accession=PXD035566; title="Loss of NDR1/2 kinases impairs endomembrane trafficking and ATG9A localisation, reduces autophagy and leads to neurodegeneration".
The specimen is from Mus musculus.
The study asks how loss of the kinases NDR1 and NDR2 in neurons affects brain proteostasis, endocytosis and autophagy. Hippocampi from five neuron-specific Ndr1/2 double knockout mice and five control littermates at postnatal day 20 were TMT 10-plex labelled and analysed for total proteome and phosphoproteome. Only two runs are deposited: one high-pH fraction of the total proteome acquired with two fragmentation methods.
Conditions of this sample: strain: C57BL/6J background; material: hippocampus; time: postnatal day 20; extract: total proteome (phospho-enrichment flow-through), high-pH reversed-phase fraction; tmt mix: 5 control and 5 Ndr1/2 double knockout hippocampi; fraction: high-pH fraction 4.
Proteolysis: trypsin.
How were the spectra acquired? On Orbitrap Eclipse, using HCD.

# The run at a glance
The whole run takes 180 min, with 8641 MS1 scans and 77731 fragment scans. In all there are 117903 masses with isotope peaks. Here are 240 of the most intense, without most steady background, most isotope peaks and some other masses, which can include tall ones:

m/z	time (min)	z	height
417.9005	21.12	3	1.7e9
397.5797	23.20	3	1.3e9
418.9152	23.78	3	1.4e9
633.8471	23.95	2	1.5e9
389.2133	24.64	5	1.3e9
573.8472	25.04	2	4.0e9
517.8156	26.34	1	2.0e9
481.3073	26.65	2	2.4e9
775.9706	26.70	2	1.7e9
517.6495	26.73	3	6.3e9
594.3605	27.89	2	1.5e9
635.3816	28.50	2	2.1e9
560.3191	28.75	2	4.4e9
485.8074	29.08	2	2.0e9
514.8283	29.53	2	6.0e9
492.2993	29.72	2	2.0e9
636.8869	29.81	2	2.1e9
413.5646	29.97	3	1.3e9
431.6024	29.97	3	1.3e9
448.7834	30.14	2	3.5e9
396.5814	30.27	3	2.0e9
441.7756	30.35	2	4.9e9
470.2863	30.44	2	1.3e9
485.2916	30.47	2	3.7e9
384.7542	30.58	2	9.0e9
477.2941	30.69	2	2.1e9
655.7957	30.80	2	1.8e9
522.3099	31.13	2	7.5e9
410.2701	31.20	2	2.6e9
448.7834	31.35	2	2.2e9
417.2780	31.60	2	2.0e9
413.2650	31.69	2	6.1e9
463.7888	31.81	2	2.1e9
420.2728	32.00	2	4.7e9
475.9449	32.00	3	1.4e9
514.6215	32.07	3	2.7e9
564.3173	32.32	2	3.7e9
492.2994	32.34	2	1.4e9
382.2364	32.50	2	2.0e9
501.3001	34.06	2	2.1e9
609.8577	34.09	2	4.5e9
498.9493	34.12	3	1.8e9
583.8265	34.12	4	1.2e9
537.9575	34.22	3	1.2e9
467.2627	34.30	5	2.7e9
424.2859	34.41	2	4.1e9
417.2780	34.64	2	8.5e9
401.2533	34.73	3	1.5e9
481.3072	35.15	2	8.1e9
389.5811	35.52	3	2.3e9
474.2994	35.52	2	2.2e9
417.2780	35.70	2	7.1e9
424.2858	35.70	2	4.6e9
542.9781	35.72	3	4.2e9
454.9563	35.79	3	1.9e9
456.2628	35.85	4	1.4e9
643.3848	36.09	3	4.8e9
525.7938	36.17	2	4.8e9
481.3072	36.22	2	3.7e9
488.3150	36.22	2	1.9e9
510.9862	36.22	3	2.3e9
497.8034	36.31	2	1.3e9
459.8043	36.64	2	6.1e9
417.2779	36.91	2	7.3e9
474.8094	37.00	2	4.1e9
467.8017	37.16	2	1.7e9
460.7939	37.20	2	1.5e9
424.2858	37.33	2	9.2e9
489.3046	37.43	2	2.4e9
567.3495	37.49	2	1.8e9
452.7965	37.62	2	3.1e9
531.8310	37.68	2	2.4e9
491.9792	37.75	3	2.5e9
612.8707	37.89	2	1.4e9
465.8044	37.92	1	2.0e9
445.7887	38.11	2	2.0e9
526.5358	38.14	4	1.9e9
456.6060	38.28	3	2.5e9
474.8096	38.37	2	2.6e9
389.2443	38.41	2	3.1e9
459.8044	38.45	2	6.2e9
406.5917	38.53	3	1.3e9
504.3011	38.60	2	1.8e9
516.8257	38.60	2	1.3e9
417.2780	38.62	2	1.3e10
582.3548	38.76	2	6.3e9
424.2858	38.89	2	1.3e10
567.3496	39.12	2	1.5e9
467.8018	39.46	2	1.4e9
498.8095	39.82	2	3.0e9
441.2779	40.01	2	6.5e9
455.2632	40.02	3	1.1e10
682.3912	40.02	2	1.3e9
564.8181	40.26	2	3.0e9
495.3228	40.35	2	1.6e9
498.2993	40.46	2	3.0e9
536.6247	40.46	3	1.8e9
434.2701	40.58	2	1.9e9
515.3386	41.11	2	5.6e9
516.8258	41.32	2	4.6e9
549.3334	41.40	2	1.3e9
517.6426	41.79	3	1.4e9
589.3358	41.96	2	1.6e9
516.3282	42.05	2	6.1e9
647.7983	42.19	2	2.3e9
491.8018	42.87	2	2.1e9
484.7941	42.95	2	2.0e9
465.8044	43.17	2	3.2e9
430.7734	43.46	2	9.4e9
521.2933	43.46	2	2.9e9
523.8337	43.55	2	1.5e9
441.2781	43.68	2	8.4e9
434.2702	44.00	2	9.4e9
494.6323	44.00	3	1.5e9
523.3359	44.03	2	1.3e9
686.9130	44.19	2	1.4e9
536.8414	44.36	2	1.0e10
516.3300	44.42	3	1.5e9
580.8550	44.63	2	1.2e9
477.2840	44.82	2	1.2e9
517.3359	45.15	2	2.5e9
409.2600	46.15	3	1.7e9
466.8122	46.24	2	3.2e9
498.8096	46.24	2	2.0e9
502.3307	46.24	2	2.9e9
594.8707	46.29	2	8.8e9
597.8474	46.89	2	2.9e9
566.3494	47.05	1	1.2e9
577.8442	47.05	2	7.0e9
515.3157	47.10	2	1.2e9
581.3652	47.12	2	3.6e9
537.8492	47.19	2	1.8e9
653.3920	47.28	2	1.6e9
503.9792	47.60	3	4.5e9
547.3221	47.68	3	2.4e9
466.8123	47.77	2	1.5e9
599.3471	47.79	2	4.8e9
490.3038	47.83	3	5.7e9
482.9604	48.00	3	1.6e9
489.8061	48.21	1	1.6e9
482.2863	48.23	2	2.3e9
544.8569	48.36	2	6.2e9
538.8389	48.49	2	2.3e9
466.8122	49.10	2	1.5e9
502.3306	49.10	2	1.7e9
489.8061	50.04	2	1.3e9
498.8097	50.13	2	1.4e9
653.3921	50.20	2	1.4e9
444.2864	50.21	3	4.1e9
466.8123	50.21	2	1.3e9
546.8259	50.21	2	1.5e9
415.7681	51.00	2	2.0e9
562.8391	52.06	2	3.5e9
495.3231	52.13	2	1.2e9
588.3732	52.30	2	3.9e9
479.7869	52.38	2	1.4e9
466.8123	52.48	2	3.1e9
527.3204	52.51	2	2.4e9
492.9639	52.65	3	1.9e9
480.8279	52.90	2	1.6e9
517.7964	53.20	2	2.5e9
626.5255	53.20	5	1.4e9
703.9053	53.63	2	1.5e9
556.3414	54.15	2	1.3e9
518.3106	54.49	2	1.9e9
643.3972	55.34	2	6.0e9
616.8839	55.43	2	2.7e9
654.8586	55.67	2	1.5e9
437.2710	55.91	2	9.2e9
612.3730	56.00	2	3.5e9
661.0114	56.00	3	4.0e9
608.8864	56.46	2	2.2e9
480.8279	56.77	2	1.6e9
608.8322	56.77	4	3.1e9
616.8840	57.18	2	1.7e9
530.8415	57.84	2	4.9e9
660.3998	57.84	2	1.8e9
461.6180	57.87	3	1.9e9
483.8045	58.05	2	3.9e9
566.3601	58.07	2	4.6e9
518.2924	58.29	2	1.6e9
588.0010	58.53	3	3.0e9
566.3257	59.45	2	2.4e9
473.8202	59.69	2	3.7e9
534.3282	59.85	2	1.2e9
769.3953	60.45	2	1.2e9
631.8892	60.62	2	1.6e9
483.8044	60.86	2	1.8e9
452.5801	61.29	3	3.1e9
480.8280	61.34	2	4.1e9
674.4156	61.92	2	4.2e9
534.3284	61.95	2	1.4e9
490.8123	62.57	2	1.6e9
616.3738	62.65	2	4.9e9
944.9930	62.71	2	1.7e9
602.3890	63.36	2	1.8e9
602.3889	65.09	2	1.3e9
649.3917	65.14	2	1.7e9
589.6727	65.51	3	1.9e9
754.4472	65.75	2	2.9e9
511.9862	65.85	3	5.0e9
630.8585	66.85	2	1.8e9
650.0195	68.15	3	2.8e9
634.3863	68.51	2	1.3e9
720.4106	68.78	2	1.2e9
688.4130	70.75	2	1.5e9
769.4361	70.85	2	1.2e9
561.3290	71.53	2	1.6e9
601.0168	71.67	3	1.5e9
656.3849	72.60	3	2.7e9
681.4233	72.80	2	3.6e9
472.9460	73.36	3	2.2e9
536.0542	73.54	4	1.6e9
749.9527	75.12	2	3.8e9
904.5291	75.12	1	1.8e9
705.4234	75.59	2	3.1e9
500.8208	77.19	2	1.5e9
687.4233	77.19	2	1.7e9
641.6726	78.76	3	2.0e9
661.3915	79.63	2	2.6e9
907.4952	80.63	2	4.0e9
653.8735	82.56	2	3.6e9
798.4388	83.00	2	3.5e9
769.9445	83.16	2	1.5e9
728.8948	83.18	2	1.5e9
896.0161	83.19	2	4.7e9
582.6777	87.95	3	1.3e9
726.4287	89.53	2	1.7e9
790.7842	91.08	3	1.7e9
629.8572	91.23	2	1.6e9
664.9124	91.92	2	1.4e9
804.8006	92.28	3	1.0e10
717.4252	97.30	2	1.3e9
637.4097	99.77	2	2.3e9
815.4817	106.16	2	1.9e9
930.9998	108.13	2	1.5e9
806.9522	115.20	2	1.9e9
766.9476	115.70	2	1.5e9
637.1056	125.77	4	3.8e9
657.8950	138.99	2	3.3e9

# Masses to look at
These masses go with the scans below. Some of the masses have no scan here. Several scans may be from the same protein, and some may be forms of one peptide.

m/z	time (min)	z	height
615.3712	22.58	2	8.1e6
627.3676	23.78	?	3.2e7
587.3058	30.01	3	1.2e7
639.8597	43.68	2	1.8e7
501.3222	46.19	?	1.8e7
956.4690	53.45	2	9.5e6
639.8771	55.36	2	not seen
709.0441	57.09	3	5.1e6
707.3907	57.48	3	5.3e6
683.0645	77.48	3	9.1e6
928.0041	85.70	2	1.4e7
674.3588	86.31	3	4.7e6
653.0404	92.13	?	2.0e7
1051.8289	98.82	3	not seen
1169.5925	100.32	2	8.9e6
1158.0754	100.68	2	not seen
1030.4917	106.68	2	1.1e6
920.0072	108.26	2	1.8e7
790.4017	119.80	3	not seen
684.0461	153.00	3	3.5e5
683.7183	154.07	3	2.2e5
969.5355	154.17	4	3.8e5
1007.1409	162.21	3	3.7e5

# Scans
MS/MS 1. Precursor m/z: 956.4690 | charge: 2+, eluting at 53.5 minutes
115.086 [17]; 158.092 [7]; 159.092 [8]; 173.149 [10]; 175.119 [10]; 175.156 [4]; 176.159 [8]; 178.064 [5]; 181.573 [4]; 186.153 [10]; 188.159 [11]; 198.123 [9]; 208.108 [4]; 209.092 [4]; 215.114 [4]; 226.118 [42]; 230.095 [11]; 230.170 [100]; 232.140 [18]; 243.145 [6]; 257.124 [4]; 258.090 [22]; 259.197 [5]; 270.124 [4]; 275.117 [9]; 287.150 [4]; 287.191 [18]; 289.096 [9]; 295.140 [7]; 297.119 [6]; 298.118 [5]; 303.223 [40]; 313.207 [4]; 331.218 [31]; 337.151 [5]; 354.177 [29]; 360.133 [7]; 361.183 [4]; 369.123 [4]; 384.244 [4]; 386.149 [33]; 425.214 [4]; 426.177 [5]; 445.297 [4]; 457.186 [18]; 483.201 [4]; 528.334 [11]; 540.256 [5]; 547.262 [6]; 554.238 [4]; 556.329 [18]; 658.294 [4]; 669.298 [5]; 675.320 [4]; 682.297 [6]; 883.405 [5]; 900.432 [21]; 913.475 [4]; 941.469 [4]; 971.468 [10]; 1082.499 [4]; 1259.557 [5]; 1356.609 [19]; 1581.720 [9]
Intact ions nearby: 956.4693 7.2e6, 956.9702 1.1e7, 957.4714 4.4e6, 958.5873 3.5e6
Possible identities: {"(+229.16)-TPQPC(+57.02)QAPQQWEGR": "almost certain, 99%"}
Source protein: Mammalian ependymin-related protein 1 (Epdr1, Q99M71)
Marked peaks:
158.092,y1-17
159.092,immonium W
175.119,y1
215.114,y2-17
230.170,whole tag
232.140,y2
303.223,a1
331.218,b1
354.177,internal PQQ
360.133,internal C(+57.02)QA
361.183,y3
386.149,internal QPC(+57.02)
425.214,internal QAPQ
457.186,internal PC(+57.02)QA
483.201,internal PQPC(+57.02)
528.334,a3
540.256,internal PQQW
547.262,y4
554.238,internal PC(+57.02)QAP
556.329,b3
658.294,y5-17
669.298,internal PQQWE
675.320,y5
682.297,internal PQPC(+57.02)QA
883.405,y7-17
900.432,y7
913.475,a6
941.469,b6
971.468,y8
1082.499,y9-17
1259.557,y10
1356.609,y11
1581.720,y13

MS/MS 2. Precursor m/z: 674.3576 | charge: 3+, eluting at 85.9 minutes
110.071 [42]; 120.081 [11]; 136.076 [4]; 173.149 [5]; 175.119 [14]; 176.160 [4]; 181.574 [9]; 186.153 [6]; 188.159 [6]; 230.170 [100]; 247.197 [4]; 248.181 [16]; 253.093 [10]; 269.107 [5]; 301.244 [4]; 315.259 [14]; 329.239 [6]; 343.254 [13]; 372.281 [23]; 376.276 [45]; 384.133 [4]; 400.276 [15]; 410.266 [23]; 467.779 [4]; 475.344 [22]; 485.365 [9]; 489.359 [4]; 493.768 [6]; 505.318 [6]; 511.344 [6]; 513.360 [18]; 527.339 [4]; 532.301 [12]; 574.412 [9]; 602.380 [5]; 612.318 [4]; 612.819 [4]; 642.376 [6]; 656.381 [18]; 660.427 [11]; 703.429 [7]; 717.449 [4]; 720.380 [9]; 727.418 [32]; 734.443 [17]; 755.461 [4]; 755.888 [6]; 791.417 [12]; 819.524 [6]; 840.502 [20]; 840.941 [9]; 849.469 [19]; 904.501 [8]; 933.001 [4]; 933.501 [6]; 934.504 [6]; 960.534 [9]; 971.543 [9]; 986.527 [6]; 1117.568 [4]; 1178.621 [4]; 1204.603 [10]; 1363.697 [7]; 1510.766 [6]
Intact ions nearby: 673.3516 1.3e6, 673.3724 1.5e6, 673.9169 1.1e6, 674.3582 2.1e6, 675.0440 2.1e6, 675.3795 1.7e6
Possible identities: {"(+229.16)-M(+15.99)LTEAIMHDC(+57.02)VVK(+229.16)": "almost certain, 98%"}
Source protein: Eukaryotic translation initiation factor 4 gamma 3 (Eif4g3, Q80XI3) (or a close relative)
Marked peaks:
110.071,immonium H
230.170,whole tag
376.276,y1
384.133,internal MHD
475.344,y2
493.768,y6^2+
527.339,b3-64
574.412,y3
656.381,b4-64
720.380,b4
727.418,b5-64
734.443,y4
791.417,b5
840.502,b6-64
849.469,y5
904.501,b6
971.543,b7-64
986.527,y6
1117.568,y7

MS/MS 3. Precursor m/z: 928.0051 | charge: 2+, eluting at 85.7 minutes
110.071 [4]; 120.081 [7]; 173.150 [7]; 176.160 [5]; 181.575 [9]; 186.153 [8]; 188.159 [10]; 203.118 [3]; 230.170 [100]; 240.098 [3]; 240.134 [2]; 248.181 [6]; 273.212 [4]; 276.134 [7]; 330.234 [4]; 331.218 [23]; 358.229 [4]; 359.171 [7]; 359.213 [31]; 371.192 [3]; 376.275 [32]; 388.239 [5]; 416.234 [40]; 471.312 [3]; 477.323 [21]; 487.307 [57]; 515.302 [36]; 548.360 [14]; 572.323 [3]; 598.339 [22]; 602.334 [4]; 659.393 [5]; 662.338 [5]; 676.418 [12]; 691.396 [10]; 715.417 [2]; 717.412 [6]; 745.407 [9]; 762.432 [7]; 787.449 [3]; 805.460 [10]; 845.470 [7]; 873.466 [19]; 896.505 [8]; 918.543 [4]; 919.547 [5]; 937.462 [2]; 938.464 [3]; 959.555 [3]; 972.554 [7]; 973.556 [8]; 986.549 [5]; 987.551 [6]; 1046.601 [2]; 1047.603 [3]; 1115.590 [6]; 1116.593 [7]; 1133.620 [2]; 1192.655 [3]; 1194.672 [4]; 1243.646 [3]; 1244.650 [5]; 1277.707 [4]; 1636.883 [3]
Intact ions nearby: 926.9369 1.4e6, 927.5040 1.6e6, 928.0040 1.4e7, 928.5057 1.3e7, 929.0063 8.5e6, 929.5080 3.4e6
Possible identities: {"(+229.16)-EGVM(+15.99)FQIEQATK(+229.16)": "almost certain, 99%"}
Source protein: Mammalian ependymin-related protein 1 (Epdr1, Q99M71)
Marked peaks:
120.081,immonium F
230.170,whole tag
276.134,internal FQ
331.218,a1
359.213,b1
371.192,internal QIE
376.275,y1
388.239,a2
416.234,b2
477.323,y2
487.307,a3
515.302,b3
548.360,y3
598.339,b4-64
659.393,y4-17
662.338,b4
676.418,y4
745.407,b5-64
787.449,y5-18
805.460,y5
873.466,b6-64
918.543,y6
937.462,b6
938.464,b6 isotope
986.549,b7-64
987.551,b7-64 isotope
1046.601,y7
1047.603,y7 isotope
1115.590,b8-64
1116.593,b8-64 isotope
1243.646,b9-64

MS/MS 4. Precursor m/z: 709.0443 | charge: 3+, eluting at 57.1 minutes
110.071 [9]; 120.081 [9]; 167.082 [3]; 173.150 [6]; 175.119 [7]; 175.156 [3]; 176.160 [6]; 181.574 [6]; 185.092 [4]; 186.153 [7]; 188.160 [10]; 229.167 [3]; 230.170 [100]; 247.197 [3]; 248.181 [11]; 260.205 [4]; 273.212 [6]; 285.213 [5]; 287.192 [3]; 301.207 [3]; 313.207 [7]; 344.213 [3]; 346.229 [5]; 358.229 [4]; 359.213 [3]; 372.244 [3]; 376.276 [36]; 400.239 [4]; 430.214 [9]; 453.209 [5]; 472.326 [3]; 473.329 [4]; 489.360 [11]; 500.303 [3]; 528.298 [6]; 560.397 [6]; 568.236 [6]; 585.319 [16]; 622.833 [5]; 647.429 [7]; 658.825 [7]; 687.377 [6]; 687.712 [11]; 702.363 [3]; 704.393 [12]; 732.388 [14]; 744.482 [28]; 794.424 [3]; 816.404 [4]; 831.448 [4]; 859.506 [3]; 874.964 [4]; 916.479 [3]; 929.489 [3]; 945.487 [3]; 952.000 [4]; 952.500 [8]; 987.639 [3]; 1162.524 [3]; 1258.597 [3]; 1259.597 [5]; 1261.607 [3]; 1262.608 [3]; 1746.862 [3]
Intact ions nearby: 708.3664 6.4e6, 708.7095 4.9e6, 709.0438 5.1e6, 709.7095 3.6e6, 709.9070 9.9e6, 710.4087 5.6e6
Possible identities: {"(+229.16)-M(+15.99)SQGFPSERDPSALK(+229.16) picked at isotope +1": "highly likely, 90%"}
Source protein: Eukaryotic translation initiation factor 4 gamma 3 (Eif4g3, Q80XI3)
Marked peaks:
120.081,immonium F
230.170,whole tag
376.276,y1
400.239,b2-64
489.360,y2
528.298,b3-64
560.397,y3
585.319,b4-64
647.429,y4
687.377,p-64^3+
687.712,p-64^3+ isotope
732.388,b5-64
744.482,y5
859.506,y6
916.479,b7-64

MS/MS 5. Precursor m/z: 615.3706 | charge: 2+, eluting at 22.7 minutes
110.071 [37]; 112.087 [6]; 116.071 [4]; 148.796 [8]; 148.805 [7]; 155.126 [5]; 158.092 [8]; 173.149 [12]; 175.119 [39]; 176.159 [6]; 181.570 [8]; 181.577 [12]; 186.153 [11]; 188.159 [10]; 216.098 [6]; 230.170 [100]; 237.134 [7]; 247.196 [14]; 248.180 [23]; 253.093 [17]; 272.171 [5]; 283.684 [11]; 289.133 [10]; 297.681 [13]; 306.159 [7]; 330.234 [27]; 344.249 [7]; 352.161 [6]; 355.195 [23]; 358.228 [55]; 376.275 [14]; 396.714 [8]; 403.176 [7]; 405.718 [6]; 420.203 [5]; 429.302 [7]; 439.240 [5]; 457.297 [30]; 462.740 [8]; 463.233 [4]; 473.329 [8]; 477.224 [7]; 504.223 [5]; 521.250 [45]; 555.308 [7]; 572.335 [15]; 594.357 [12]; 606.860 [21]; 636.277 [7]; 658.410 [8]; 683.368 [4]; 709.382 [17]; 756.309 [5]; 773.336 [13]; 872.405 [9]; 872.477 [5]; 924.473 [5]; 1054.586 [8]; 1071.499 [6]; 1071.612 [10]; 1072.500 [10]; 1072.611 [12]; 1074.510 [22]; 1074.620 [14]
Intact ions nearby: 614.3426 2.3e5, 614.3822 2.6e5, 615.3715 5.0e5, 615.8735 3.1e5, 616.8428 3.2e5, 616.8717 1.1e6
Possible identities: {"(+229.16)-RADQGPK(+229.16)": "less likely, 35%", "anything else": "more likely than not, 65%"}
Source protein: Eukaryotic translation initiation factor 4 gamma 3 (Eif4g3, Q80XI3) (or a close relative), if the peptide is right
Marked peaks:
112.087,immonium R-17
230.170,whole tag
376.275,y1
473.329,y2
555.308,b3-17
572.335,b3
606.860,p-17^2+
658.410,y4
683.368,b4-17

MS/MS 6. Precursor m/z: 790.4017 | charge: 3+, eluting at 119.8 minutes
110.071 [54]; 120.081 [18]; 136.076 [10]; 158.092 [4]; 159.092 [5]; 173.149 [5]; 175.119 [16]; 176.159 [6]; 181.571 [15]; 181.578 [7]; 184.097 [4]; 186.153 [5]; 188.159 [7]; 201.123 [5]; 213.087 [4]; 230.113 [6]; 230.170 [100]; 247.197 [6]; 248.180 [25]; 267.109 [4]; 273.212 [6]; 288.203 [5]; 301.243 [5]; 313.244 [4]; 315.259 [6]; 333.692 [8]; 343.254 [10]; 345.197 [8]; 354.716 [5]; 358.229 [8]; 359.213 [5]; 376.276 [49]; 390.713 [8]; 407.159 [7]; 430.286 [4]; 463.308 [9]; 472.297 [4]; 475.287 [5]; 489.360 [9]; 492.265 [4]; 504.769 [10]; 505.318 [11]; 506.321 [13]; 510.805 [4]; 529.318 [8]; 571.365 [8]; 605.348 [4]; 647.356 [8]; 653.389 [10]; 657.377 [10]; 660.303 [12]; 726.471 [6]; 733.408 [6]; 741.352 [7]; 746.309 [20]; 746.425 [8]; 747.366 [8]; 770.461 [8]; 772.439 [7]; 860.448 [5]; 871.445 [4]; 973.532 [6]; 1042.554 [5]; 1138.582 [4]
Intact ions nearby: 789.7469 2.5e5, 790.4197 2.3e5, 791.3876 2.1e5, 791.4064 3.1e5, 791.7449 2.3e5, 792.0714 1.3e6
Possible identities: {"(+229.16)-QVAELVTSEFFEQGDRER": "about even, 60%", "anything else": "about even, 40%"}
Source protein: Dual 3',5'-cyclic-AMP and -GMP phosphodiesterase 11A (Pde11a, P0C1Q2), if the peptide is right
Marked peaks:
120.081,immonium F
158.092,y1-17
175.119,y1
230.170,whole tag
358.229,b1
657.377,b4
770.461,b5

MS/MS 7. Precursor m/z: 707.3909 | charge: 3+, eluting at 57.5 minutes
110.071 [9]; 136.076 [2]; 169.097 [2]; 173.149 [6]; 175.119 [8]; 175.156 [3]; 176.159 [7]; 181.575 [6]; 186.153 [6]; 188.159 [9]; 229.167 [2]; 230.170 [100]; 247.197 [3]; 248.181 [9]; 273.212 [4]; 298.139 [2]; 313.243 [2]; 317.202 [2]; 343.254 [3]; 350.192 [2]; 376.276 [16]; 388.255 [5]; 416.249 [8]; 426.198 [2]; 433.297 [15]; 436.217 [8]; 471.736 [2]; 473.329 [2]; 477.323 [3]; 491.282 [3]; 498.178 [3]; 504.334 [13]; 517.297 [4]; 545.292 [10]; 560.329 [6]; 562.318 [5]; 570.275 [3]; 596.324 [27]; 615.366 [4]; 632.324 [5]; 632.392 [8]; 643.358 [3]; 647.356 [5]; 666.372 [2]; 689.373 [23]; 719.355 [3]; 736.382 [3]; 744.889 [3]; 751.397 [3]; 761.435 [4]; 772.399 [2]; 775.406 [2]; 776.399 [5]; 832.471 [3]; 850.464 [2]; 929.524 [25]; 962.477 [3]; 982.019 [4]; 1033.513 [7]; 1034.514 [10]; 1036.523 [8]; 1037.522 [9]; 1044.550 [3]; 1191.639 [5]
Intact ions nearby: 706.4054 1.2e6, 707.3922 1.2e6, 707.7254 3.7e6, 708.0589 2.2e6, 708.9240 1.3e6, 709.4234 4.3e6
Possible identities: {"(+229.16)-WESSK(+229.16)DPAEQAGK(+229.16)": "almost certain, 99%"}
Source protein: Eukaryotic translation initiation factor 4 gamma 3 (Eif4g3, Q80XI3)
Marked peaks:
230.170,whole tag
298.139,internal PAE
376.276,y1
388.255,a1
416.249,b1
426.198,internal PAEQ
433.297,y2
504.334,y3
517.297,a2
545.292,b2
596.324,b6^2+
615.366,y4-17
632.324,b3
632.392,y4
647.356,internal SSK(+229.16)D
719.355,b4
736.382,b9-17^2+
744.889,b9^2+
761.435,y5
832.471,y6
929.524,y7
1044.550,y8
1191.639,b6

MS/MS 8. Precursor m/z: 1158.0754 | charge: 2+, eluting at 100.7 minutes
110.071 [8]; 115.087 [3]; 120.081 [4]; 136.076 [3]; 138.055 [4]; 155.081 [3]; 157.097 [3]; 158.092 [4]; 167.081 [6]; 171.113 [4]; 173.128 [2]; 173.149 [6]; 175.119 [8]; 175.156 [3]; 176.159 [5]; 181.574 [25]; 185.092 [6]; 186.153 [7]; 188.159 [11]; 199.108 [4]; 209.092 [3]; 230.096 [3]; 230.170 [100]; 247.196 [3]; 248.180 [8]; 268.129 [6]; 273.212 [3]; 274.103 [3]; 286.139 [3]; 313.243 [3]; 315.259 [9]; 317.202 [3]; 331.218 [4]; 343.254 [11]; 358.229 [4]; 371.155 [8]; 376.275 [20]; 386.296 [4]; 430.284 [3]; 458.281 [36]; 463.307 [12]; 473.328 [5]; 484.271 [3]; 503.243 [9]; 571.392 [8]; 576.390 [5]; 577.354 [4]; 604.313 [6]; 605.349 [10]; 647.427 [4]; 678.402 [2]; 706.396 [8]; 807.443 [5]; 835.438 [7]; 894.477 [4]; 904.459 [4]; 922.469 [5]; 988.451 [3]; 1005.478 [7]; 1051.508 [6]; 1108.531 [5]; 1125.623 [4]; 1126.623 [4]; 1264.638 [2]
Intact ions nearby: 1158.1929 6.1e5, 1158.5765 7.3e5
Possible identities: {"(+229.16)-LDFTESEGPC(+57.02)SSEALSK(+229.16)": "almost certain, 99%"}
Source protein: Eukaryotic translation initiation factor 4 gamma 3 (Eif4g3, Q80XI3)
Marked peaks:
120.081,immonium F
230.170,whole tag
274.103,internal SEG
315.259,a1
343.254,b1
371.155,internal SEGP
376.275,y1
430.284,a2
458.281,b2
463.307,y2
576.390,y3
577.354,a3
604.313,y9^2+
605.349,b3
647.427,y4
678.402,a4
706.396,b4
807.443,a5
835.438,b5
894.477,a6
904.459,b6-18
922.469,b6
1051.508,b7
1108.531,b8
1264.638,y10

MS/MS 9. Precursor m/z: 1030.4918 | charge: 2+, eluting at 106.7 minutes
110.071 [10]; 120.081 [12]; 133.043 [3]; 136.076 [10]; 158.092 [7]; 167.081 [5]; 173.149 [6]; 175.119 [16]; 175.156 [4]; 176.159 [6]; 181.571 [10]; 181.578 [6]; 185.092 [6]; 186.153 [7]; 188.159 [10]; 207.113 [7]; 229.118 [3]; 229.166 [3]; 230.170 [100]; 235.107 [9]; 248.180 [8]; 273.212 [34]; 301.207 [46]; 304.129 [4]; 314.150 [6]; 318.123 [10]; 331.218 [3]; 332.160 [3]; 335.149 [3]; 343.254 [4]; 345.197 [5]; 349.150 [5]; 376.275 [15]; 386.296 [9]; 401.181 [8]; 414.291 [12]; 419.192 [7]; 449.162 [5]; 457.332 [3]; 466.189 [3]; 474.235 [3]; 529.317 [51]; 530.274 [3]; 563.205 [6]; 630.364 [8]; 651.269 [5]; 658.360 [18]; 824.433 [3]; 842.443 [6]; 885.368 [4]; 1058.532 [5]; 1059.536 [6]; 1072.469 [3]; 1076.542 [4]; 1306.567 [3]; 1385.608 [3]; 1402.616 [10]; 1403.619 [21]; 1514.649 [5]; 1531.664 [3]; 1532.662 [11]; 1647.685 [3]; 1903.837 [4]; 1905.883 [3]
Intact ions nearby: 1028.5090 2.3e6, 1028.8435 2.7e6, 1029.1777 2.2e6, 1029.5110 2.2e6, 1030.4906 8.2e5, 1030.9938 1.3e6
Possible identities: {"(+229.16)-AIDEPSFSVAYANMC(+57.02)R": "almost certain, 99%"}
Source protein: Eukaryotic translation initiation factor 4 gamma 3 (Eif4g3, Q80XI3)
Marked peaks:
120.081,immonium F
133.043,immonium C(cam)
136.076,immonium Y
158.092,y1-17
167.081,internal PS-18
175.119,y1
185.092,internal PS
207.113,internal SF-28
229.118,internal ID
230.170,whole tag
235.107,internal SF
273.212,a1
301.207,b1
314.150,internal PSF-18
318.123,y2-17
332.160,internal PSF
335.149,y2
349.150,internal YAN
386.296,a2
414.291,b2
419.192,internal PSFS
449.162,y3-17
466.189,y3
529.317,b3
563.205,y4-17
630.364,a4
651.269,y5
658.360,b4
824.433,b6-18
842.443,b6
885.368,y7
1058.532,b8-18
1059.536,b8-18 isotope
1076.542,b8
1402.616,y12
1514.649,y13-17
1531.664,y13

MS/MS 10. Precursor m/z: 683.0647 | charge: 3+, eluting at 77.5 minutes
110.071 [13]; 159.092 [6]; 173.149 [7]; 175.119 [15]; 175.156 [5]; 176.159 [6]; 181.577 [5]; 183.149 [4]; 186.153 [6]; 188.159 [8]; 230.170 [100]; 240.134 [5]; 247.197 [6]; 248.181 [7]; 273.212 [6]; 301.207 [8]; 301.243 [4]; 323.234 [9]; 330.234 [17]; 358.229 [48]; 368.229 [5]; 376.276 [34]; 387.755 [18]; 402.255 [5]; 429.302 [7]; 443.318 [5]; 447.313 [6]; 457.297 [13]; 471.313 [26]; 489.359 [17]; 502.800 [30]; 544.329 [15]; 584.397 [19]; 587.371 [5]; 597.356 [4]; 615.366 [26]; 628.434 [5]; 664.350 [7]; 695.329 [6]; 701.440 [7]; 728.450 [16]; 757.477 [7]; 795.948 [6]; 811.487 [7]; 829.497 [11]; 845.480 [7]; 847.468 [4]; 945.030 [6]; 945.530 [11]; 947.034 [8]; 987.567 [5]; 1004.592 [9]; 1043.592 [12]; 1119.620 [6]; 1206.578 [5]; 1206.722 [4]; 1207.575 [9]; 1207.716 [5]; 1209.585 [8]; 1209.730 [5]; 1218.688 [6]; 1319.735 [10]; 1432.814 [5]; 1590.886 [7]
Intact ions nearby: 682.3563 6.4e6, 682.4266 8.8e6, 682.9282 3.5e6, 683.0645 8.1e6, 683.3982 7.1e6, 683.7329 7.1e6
Possible identities: {"(+229.16)-QVSALTVDTEERLK(+229.16)": "almost certain, 99%"}
Source protein: Eukaryotic translation initiation factor 4 gamma 3 (Eif4g3, Q80XI3)
Marked peaks:
230.170,whole tag
323.234,y3^2+
330.234,a1
358.229,b1
376.276,y1
387.755,y4^2+
429.302,a2
457.297,b2
489.359,y2
502.800,y6^2+
544.329,b3
587.371,a4
597.356,b4-18
615.366,b4
628.434,y3-17
728.450,b5
757.477,y4-17
795.948,y12^2+
811.487,b6-18
829.497,b6
845.480,y13^2+
987.567,y6-17
1004.592,y6
1043.592,b8
1119.620,y7
1218.688,y8
1319.735,y9
1432.814,y10
1590.886,y12

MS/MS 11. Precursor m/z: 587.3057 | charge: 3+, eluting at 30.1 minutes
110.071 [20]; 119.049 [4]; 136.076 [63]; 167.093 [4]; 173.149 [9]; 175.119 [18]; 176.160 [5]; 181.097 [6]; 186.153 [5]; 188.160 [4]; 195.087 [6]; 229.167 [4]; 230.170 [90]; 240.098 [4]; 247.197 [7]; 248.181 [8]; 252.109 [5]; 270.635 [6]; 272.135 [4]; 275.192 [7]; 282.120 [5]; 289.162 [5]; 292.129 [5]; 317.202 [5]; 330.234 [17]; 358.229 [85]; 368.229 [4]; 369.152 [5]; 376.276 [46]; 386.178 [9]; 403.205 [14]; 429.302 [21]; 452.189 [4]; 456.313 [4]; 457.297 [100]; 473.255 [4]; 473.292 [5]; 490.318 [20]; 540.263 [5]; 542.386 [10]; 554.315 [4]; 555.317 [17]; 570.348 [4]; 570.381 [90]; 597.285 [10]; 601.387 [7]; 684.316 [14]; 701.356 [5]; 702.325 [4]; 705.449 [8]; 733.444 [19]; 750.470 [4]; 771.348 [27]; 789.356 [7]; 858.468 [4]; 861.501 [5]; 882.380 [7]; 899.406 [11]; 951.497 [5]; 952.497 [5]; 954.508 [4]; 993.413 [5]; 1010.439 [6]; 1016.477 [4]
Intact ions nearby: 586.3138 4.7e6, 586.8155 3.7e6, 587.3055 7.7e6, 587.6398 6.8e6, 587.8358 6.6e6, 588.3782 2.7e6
Possible identities: {"(+229.16)-QVLYQQSSGHNNR": "almost certain, 99%"}
Source protein: Mammalian ependymin-related protein 1 (Epdr1, Q99M71)
Marked peaks:
110.071,immonium H
136.076,immonium Y
167.093,internal GH-28
175.119,y1
195.087,internal GH
230.170,whole tag
252.109,internal HN
270.635,y4^2+
272.135,y2-17
282.120,internal SGH
289.162,y2
292.129,internal YQ
330.234,a1
358.229,b1
369.152,internal SSGH
386.178,y7^2+
403.205,y3
429.302,a2
457.297,b2
540.263,y4
542.386,a3
570.381,b3
597.285,y5
684.316,y6
705.449,a4
733.444,b4
771.348,y7
861.501,b5
882.380,y8-17
899.406,y8
1010.439,y9-17

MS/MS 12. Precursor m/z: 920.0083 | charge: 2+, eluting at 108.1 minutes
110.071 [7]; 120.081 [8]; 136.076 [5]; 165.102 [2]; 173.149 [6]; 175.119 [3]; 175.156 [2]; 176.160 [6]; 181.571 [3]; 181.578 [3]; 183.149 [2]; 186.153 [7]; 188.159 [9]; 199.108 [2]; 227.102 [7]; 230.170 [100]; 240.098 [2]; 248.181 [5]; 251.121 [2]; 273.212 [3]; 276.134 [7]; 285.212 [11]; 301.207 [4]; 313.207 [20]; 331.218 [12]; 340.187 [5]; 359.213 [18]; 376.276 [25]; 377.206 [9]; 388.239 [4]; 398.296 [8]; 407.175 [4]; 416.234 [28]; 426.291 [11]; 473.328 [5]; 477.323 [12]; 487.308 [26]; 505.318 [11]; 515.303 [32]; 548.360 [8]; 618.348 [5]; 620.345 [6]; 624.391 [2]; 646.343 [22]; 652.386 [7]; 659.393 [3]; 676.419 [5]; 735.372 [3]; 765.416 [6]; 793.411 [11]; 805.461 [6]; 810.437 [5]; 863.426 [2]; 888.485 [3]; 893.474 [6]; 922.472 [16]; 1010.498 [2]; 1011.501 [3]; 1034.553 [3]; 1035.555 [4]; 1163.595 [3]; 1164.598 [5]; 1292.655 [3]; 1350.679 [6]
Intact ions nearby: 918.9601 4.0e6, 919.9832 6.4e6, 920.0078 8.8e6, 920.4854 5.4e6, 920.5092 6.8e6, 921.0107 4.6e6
Compared with scan 3, this peptide measures about 15.99 Da lighter. Shared peaks include scan 3's b1, b2, b3, y1, y2, y3, y4 and y5. Shifted by that mass: scan 3's b4 to 646.343.
Possible identities: {"(+229.16)-EGVMFQIEQATK(+229.16)": "almost certain, 99%"}
Source protein: Mammalian ependymin-related protein 1 (Epdr1, Q99M71)
Marked peaks:
120.081,immonium F
230.170,whole tag
331.218,a1
359.213,b1
376.276,y1
388.239,a2
407.175,internal MFQ
416.234,b2
477.323,y2
487.308,a3
515.303,b3
548.360,y3
618.348,a4
646.343,b4
659.393,y4-17
676.419,y4
765.416,a5
793.411,b5
805.461,y5
1034.553,b7
1035.555,b7 isotope
1163.595,b8
Looks chimeric with: (+229.16)-M(+15.99)LPELFQDDEK(+229.16) [z=2] - y2 505.318, y3 620.345, y4 735.372, y5 863.426, y6 1010.498

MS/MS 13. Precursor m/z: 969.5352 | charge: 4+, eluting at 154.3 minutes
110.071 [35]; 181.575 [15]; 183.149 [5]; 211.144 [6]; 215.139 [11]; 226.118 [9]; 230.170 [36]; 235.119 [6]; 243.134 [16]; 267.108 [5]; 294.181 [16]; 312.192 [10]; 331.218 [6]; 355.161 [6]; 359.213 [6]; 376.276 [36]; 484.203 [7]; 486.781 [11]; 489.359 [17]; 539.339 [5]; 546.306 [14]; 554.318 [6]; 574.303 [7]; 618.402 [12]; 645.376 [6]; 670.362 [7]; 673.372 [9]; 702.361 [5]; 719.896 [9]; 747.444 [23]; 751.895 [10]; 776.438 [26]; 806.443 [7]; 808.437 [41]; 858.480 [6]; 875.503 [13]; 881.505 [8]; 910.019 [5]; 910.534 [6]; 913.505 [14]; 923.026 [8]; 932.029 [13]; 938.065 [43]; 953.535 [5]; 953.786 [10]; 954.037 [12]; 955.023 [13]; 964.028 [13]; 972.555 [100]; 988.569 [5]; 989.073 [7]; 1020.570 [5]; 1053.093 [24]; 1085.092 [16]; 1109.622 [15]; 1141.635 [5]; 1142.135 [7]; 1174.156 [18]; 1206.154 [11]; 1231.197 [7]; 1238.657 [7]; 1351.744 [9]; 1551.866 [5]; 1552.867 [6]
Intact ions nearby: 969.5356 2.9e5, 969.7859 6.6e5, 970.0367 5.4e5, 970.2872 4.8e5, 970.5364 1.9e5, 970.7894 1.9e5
Possible identities: {"(+229.16)-ENTVGM(+15.99)LRQEVLPLTLELEILEHPQEELK(+229.16)": "almost certain, 99%"}
Source protein: Eukaryotic translation initiation factor 4 gamma 3 (Eif4g3, Q80XI3)
Marked peaks:
110.071,immonium H
183.149,internal LP-28
211.144,internal LP
215.139,internal LT
226.118,internal PQ
230.170,whole tag
235.119,internal HP
243.134,internal LE
267.108,internal EH
294.181,internal PLT-18
312.192,internal PLT
331.218,a1
355.161,internal PQE
359.213,b1
376.276,y1
484.203,internal PQEE
486.781,y6^2+
489.359,y2
546.306,a3
554.318,internal PLTLE
574.303,b3
618.402,y3
645.376,a4
673.372,b4
702.361,b10^2+
747.444,y4
751.895,b11^2+
808.437,b12^2+
858.480,y5-17
875.503,y5
913.505,b14^2+
953.535,p-64^4+
953.786,p-64^4+ isotope
954.037,p-64^4+ 2nd isotope
955.023,b15-18^2+
964.028,b15^2+
972.555,y6
1020.570,b16^2+
1085.092,b17^2+
1109.622,y7
1141.635,b18^2+
1142.135,b18^2+ isotope
1206.154,b19^2+
1238.657,y8
1351.744,y9
1551.866,b12-64
1552.867,b12-64 isotope

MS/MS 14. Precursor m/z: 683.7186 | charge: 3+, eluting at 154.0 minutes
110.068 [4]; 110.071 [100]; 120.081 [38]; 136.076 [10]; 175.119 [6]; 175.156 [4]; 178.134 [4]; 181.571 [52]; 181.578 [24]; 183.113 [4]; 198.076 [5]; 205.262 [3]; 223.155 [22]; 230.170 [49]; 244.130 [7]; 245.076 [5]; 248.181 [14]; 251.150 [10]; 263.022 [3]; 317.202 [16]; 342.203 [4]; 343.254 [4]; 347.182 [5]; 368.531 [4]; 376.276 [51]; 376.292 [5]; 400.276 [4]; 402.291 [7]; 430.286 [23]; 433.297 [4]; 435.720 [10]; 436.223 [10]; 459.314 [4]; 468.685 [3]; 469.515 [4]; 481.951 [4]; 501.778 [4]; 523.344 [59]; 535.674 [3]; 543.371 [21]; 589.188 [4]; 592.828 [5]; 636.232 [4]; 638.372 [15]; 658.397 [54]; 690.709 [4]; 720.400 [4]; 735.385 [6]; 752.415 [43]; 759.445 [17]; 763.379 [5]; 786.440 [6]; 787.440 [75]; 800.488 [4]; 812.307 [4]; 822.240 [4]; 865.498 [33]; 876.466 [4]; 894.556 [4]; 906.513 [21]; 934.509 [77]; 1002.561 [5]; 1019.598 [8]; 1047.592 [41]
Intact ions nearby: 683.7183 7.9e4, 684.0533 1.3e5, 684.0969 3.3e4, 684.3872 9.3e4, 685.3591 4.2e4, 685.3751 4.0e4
Possible identities: {"(+229.16)-SIIDEFLHINDFK(+229.16)": "almost certain, 99%"}
Source protein: Eukaryotic translation initiation factor 4 gamma 3 (Eif4g3, Q80XI3)
Marked peaks:
110.071,immonium H
120.081,immonium F
223.155,internal LH-28
230.170,whole tag
245.076,internal DE
251.150,internal LH
317.202,b1
342.203,internal IID
376.276,y1
402.291,a2
430.286,b2
501.778,y6^2+
523.344,y2
543.371,b3
592.828,b8^2+
638.372,y3
658.397,b4
735.385,y4-17
752.415,y4
759.445,a5
787.440,b5
865.498,y5
906.513,a6
934.509,b6
1002.561,y6
1019.598,a7
1047.592,b7

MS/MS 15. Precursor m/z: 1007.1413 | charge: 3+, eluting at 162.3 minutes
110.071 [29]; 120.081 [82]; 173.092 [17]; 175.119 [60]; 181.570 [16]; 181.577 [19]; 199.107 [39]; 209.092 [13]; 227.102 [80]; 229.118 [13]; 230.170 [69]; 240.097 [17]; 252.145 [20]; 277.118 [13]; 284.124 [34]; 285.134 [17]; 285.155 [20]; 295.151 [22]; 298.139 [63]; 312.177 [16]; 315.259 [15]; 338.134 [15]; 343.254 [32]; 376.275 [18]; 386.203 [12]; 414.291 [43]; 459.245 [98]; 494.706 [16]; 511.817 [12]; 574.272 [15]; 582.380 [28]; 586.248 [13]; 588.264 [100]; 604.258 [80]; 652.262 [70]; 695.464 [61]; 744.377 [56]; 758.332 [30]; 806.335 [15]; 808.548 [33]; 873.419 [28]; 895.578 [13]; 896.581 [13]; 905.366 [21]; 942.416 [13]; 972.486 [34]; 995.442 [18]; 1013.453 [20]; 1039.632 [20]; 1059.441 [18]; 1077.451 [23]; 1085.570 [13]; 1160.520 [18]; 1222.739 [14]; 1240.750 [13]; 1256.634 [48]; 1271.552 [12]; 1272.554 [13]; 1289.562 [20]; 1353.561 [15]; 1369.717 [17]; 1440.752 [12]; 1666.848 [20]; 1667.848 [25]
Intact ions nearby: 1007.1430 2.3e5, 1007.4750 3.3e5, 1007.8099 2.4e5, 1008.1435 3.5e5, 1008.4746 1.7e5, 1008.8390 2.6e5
Possible identities: no peptide assigned

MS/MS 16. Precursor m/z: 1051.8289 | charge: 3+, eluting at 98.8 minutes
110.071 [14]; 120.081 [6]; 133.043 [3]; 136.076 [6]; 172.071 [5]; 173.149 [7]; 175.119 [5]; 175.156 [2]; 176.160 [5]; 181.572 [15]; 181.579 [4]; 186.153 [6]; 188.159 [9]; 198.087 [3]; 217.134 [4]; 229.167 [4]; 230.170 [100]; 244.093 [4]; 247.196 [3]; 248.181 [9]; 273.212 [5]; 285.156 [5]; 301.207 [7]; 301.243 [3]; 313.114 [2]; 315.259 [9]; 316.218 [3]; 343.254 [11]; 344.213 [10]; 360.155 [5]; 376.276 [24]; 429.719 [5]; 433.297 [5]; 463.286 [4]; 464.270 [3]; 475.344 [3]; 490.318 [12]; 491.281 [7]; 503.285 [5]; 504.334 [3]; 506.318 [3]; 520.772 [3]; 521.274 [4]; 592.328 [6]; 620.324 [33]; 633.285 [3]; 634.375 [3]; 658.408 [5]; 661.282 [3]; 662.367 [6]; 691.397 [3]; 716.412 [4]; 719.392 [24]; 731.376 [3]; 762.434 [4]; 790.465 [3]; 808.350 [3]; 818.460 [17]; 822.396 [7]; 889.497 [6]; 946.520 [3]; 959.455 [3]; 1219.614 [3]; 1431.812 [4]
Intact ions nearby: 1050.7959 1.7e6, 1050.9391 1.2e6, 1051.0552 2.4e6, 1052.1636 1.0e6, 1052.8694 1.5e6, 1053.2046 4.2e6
Possible identities: {"(+229.16)-NFEVVAGTGDQC(+57.02)LPFDQSHC(+57.02)GDGGK(+229.16)": "almost certain, 99%"}
Source protein: Teneurin-1 (Tenm1, Q9WTS4)
Marked peaks:
110.071,immonium H
120.081,immonium F
133.043,immonium C(cam)
230.170,whole tag
316.218,a1
344.213,b1
360.155,internal PFD
376.276,y1
433.297,y2
463.286,a2
490.318,y3
491.281,b2
592.328,a3
620.324,b3
662.367,y5
691.397,a4
719.392,b4
790.465,a5
818.460,b5
822.396,y6
889.497,b6
946.520,b7
959.455,y7
1219.614,b10

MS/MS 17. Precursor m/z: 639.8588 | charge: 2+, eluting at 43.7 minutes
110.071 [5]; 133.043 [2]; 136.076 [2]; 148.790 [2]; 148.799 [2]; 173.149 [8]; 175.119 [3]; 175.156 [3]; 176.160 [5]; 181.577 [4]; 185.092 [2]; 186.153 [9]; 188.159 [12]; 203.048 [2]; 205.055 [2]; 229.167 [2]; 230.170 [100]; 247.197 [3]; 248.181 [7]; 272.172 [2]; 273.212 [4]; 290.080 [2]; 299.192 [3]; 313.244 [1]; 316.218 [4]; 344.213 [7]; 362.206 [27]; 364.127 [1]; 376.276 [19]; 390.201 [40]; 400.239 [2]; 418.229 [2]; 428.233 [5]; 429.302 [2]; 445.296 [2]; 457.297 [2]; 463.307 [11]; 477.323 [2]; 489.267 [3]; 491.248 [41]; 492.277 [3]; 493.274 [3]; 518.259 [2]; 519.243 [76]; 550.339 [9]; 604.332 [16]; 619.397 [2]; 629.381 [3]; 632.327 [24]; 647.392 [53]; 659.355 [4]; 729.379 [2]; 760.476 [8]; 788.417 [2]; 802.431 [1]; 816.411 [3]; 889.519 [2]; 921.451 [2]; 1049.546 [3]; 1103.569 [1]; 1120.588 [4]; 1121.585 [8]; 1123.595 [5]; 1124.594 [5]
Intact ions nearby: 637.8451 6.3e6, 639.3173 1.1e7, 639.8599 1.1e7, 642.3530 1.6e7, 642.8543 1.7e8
Possible identities: {"(+229.16)-C(+57.02)ELPSSK(+229.16)": "almost certain, 99%"}
Source protein: Eukaryotic translation initiation factor 4 gamma 3 (Eif4g3, Q80XI3)
Marked peaks:
133.043,immonium C(cam)
185.092,internal PS
230.170,whole tag
362.206,a1
376.276,y1
390.201,b1
445.296,y2-18
463.307,y2
491.248,a2
519.243,b2
550.339,y3
604.332,a3
629.381,y4-18
632.327,b3
647.392,y4
729.379,b4
760.476,y5
788.417,a5
816.411,b5
889.519,y6

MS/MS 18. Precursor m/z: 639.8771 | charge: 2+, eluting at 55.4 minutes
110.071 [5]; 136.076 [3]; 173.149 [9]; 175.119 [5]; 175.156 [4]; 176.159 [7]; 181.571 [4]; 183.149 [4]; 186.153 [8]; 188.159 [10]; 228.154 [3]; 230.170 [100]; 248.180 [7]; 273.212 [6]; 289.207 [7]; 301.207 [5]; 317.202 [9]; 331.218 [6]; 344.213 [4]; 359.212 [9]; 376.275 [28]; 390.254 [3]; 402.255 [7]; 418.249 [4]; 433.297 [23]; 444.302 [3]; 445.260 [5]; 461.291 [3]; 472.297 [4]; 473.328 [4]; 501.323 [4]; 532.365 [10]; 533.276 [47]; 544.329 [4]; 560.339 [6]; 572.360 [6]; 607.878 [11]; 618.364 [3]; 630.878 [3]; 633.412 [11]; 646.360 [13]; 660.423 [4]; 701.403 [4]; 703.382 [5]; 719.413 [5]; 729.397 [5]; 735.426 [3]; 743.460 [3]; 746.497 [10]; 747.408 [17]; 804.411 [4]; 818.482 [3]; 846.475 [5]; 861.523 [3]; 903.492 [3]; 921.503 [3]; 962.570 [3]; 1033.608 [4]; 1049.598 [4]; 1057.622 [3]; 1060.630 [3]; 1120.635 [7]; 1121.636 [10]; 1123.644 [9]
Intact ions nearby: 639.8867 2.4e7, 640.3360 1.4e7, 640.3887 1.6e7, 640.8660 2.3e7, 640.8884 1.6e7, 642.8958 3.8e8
Possible identities: {"(+229.16)-NTVMEVK(+229.16)": "highly likely, 90%"}
Source protein: pre-mRNA 3' end processing protein WDR33 (Wdr33, Q8K4P0)
Marked peaks:
230.170,whole tag
344.213,b1
359.212,y4-18^2+
376.275,y1
445.260,b2
544.329,b3
630.878,p-18^2+
735.426,y4
804.411,b5
Looks chimeric with: (+229.16)-STDLTVGK(+229.16) [z=2] - b2 418.249, y2 433.297, y3 532.365, b3 533.276, y4 633.412, b4 646.360, y5 746.497, b5 747.408, b6 846.475, y6 861.523, b7 903.492, y7 962.570

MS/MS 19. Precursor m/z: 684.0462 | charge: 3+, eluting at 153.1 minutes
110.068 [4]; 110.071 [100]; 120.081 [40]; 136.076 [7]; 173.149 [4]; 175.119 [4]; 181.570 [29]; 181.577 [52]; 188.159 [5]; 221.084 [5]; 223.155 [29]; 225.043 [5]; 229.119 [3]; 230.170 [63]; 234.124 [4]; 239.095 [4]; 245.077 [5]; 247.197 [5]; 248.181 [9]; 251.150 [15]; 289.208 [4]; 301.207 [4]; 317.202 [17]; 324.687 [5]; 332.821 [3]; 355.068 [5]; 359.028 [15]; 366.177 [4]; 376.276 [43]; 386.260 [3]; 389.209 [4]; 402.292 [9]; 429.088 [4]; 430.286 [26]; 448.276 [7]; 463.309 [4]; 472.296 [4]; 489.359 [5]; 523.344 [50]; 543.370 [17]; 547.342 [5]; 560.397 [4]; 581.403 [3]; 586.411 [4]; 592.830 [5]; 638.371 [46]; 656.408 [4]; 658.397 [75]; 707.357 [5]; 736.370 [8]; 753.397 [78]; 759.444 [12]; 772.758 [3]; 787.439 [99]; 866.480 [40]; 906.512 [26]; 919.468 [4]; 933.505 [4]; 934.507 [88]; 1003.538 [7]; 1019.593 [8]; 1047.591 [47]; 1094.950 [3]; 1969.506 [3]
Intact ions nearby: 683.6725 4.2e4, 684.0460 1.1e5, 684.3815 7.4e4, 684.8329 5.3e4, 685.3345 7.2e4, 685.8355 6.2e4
Against scan 14, the neutral mass is about 0.98 Da heavier. Shared peaks include scan 14's b4, b5, b6, b7, b8^2+, y1, y2 and y3. Moved by the same mass: scan 14's y4 to 753.397, y5 to 866.480, y6 to 1003.538.
Possible identities: {"(+229.16)-SIIDEFLHIN(+0.98)DFK(+229.16)": "almost certain, 99%"}
Source protein: Eukaryotic translation initiation factor 4 gamma 3 (Eif4g3, Q80XI3)
Marked peaks:
110.071,immonium H
120.081,immonium F
223.155,internal LH-28
229.119,internal ID
230.170,whole tag
245.077,internal DE
251.150,internal LH
289.208,a1
317.202,b1
366.177,internal HIN(+0.98)
376.276,y1
402.292,a2
430.286,b2
523.344,y2
543.370,b3
592.830,b8^2+
638.371,y3
658.397,b4
736.370,y4-17
753.397,y4
759.444,a5
787.439,b5
866.480,y5
906.512,a6
934.507,b6
1003.538,y6
1019.593,a7
1047.591,b7

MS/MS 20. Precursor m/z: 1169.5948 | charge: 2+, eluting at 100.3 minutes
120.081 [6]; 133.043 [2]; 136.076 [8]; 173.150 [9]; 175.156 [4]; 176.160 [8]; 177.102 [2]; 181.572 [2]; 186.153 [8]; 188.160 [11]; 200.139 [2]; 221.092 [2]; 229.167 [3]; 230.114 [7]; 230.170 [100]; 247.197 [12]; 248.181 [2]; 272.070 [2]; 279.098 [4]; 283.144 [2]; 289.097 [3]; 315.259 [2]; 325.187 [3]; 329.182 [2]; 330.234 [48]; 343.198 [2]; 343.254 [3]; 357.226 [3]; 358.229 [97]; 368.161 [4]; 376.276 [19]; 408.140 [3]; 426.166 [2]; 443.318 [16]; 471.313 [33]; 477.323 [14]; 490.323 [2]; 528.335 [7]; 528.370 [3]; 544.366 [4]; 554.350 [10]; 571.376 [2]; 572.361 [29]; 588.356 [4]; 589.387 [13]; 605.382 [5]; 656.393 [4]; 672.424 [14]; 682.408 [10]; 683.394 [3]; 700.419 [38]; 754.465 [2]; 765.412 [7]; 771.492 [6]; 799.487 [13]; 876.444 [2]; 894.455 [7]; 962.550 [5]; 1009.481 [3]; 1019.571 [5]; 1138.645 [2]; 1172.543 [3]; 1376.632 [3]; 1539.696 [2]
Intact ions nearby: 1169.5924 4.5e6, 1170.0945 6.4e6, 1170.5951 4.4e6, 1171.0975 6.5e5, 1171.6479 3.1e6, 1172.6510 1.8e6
Possible identities: {"(+229.16)-QITQVYGFYDEC(+57.02)QTK(+229.16)": "almost certain, 99%"}
Source protein: Serine/threonine-protein phosphatase 6 catalytic subunit (Ppp6c, Q9CQR6)
Marked peaks:
120.081,immonium F
133.043,immonium C(cam)
136.076,immonium Y
221.092,internal YG
230.114,internal TQ
230.170,whole tag
279.098,internal YD
289.097,internal C(+57.02)Q
325.187,internal ITQ-18
329.182,internal TQV
330.234,a1
343.198,internal ITQ
358.229,b1
368.161,internal YGF
376.276,y1
408.140,internal YDE
426.166,internal FYD
443.318,a2
471.313,b2
477.323,y2
544.366,a3
554.350,b3-18
572.361,b3
588.356,y3-17
605.382,y3
672.424,a4
682.408,b4-18
683.394,b4-17
700.419,b4
765.412,y4
771.492,a5
799.487,b5
876.444,y5-18
894.455,y5
962.550,b6
1009.481,y6
1019.571,b7
1172.543,y7
1376.632,y9
1539.696,y10

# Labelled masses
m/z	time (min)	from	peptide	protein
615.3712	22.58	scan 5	(+229.16)-RADQGPK(+229.16) (only a guess)	Eif4g3 (or a close relative), if the peptide is right
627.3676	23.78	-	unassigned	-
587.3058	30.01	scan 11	(+229.16)-QVLYQQSSGHNNR	Epdr1
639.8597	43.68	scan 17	(+229.16)-C(+57.02)ELPSSK(+229.16)	Eif4g3
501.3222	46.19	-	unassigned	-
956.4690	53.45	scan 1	(+229.16)-TPQPC(+57.02)QAPQQWEGR	Epdr1
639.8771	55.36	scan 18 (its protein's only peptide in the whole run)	(+229.16)-NTVMEVK(+229.16)	Wdr33 (rests on one peptide)
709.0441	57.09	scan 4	(+229.16)-M(+15.99)SQGFPSERDPSALK(+229.16) picked at isotope +1	Eif4g3
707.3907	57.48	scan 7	(+229.16)-WESSK(+229.16)DPAEQAGK(+229.16)	Eif4g3
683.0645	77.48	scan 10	(+229.16)-QVSALTVDTEERLK(+229.16)	Eif4g3
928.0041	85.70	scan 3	(+229.16)-EGVM(+15.99)FQIEQATK(+229.16)	Epdr1
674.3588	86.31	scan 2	(+229.16)-M(+15.99)LTEAIMHDC(+57.02)VVK(+229.16)	Eif4g3 (or a close relative)
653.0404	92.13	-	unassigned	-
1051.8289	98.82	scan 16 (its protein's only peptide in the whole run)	(+229.16)-NFEVVAGTGDQC(+57.02)LPFDQSHC(+57.02)GDGGK(+229.16)	Tenm1 (rests on one peptide)
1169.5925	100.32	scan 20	(+229.16)-QITQVYGFYDEC(+57.02)QTK(+229.16)	Ppp6c
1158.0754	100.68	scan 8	(+229.16)-LDFTESEGPC(+57.02)SSEALSK(+229.16)	Eif4g3
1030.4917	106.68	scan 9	(+229.16)-AIDEPSFSVAYANMC(+57.02)R	Eif4g3
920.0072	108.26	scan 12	(+229.16)-EGVMFQIEQATK(+229.16)	Epdr1
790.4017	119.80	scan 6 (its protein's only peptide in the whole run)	(+229.16)-QVAELVTSEFFEQGDRER (uncertain)	Pde11a, if the peptide is right (rests on one peptide)
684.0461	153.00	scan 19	(+229.16)-SIIDEFLHIN(+0.98)DFK(+229.16)	Eif4g3
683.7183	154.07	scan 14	(+229.16)-SIIDEFLHINDFK(+229.16)	Eif4g3
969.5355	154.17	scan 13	(+229.16)-ENTVGM(+15.99)LRQEVLPLTLELEILEHPQEELK(+229.16)	Eif4g3
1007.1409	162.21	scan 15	unassigned	-

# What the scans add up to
- Scans 1, 3, 11 and 12: 3 peptides of Mammalian ependymin-related protein 1 (Epdr1, Q99M71). These scans cover residues 38-64 and 100-111 of its 224 residues.
- Scans 2, 4, 7, 8, 9, 10, 13, 14, 17 and 19: 9 peptides of Eukaryotic translation initiation factor 4 gamma 3 (Eif4g3, Q80XI3). These scans cover residues 299-305, 367-395, 543-557, 771-784, 794-809, 899-911, 1222-1234, 1396-1412 and 1543-1555 of its 1579 residues. 1 of the peptides could also come from a close relative. Scan 5 may belong here too.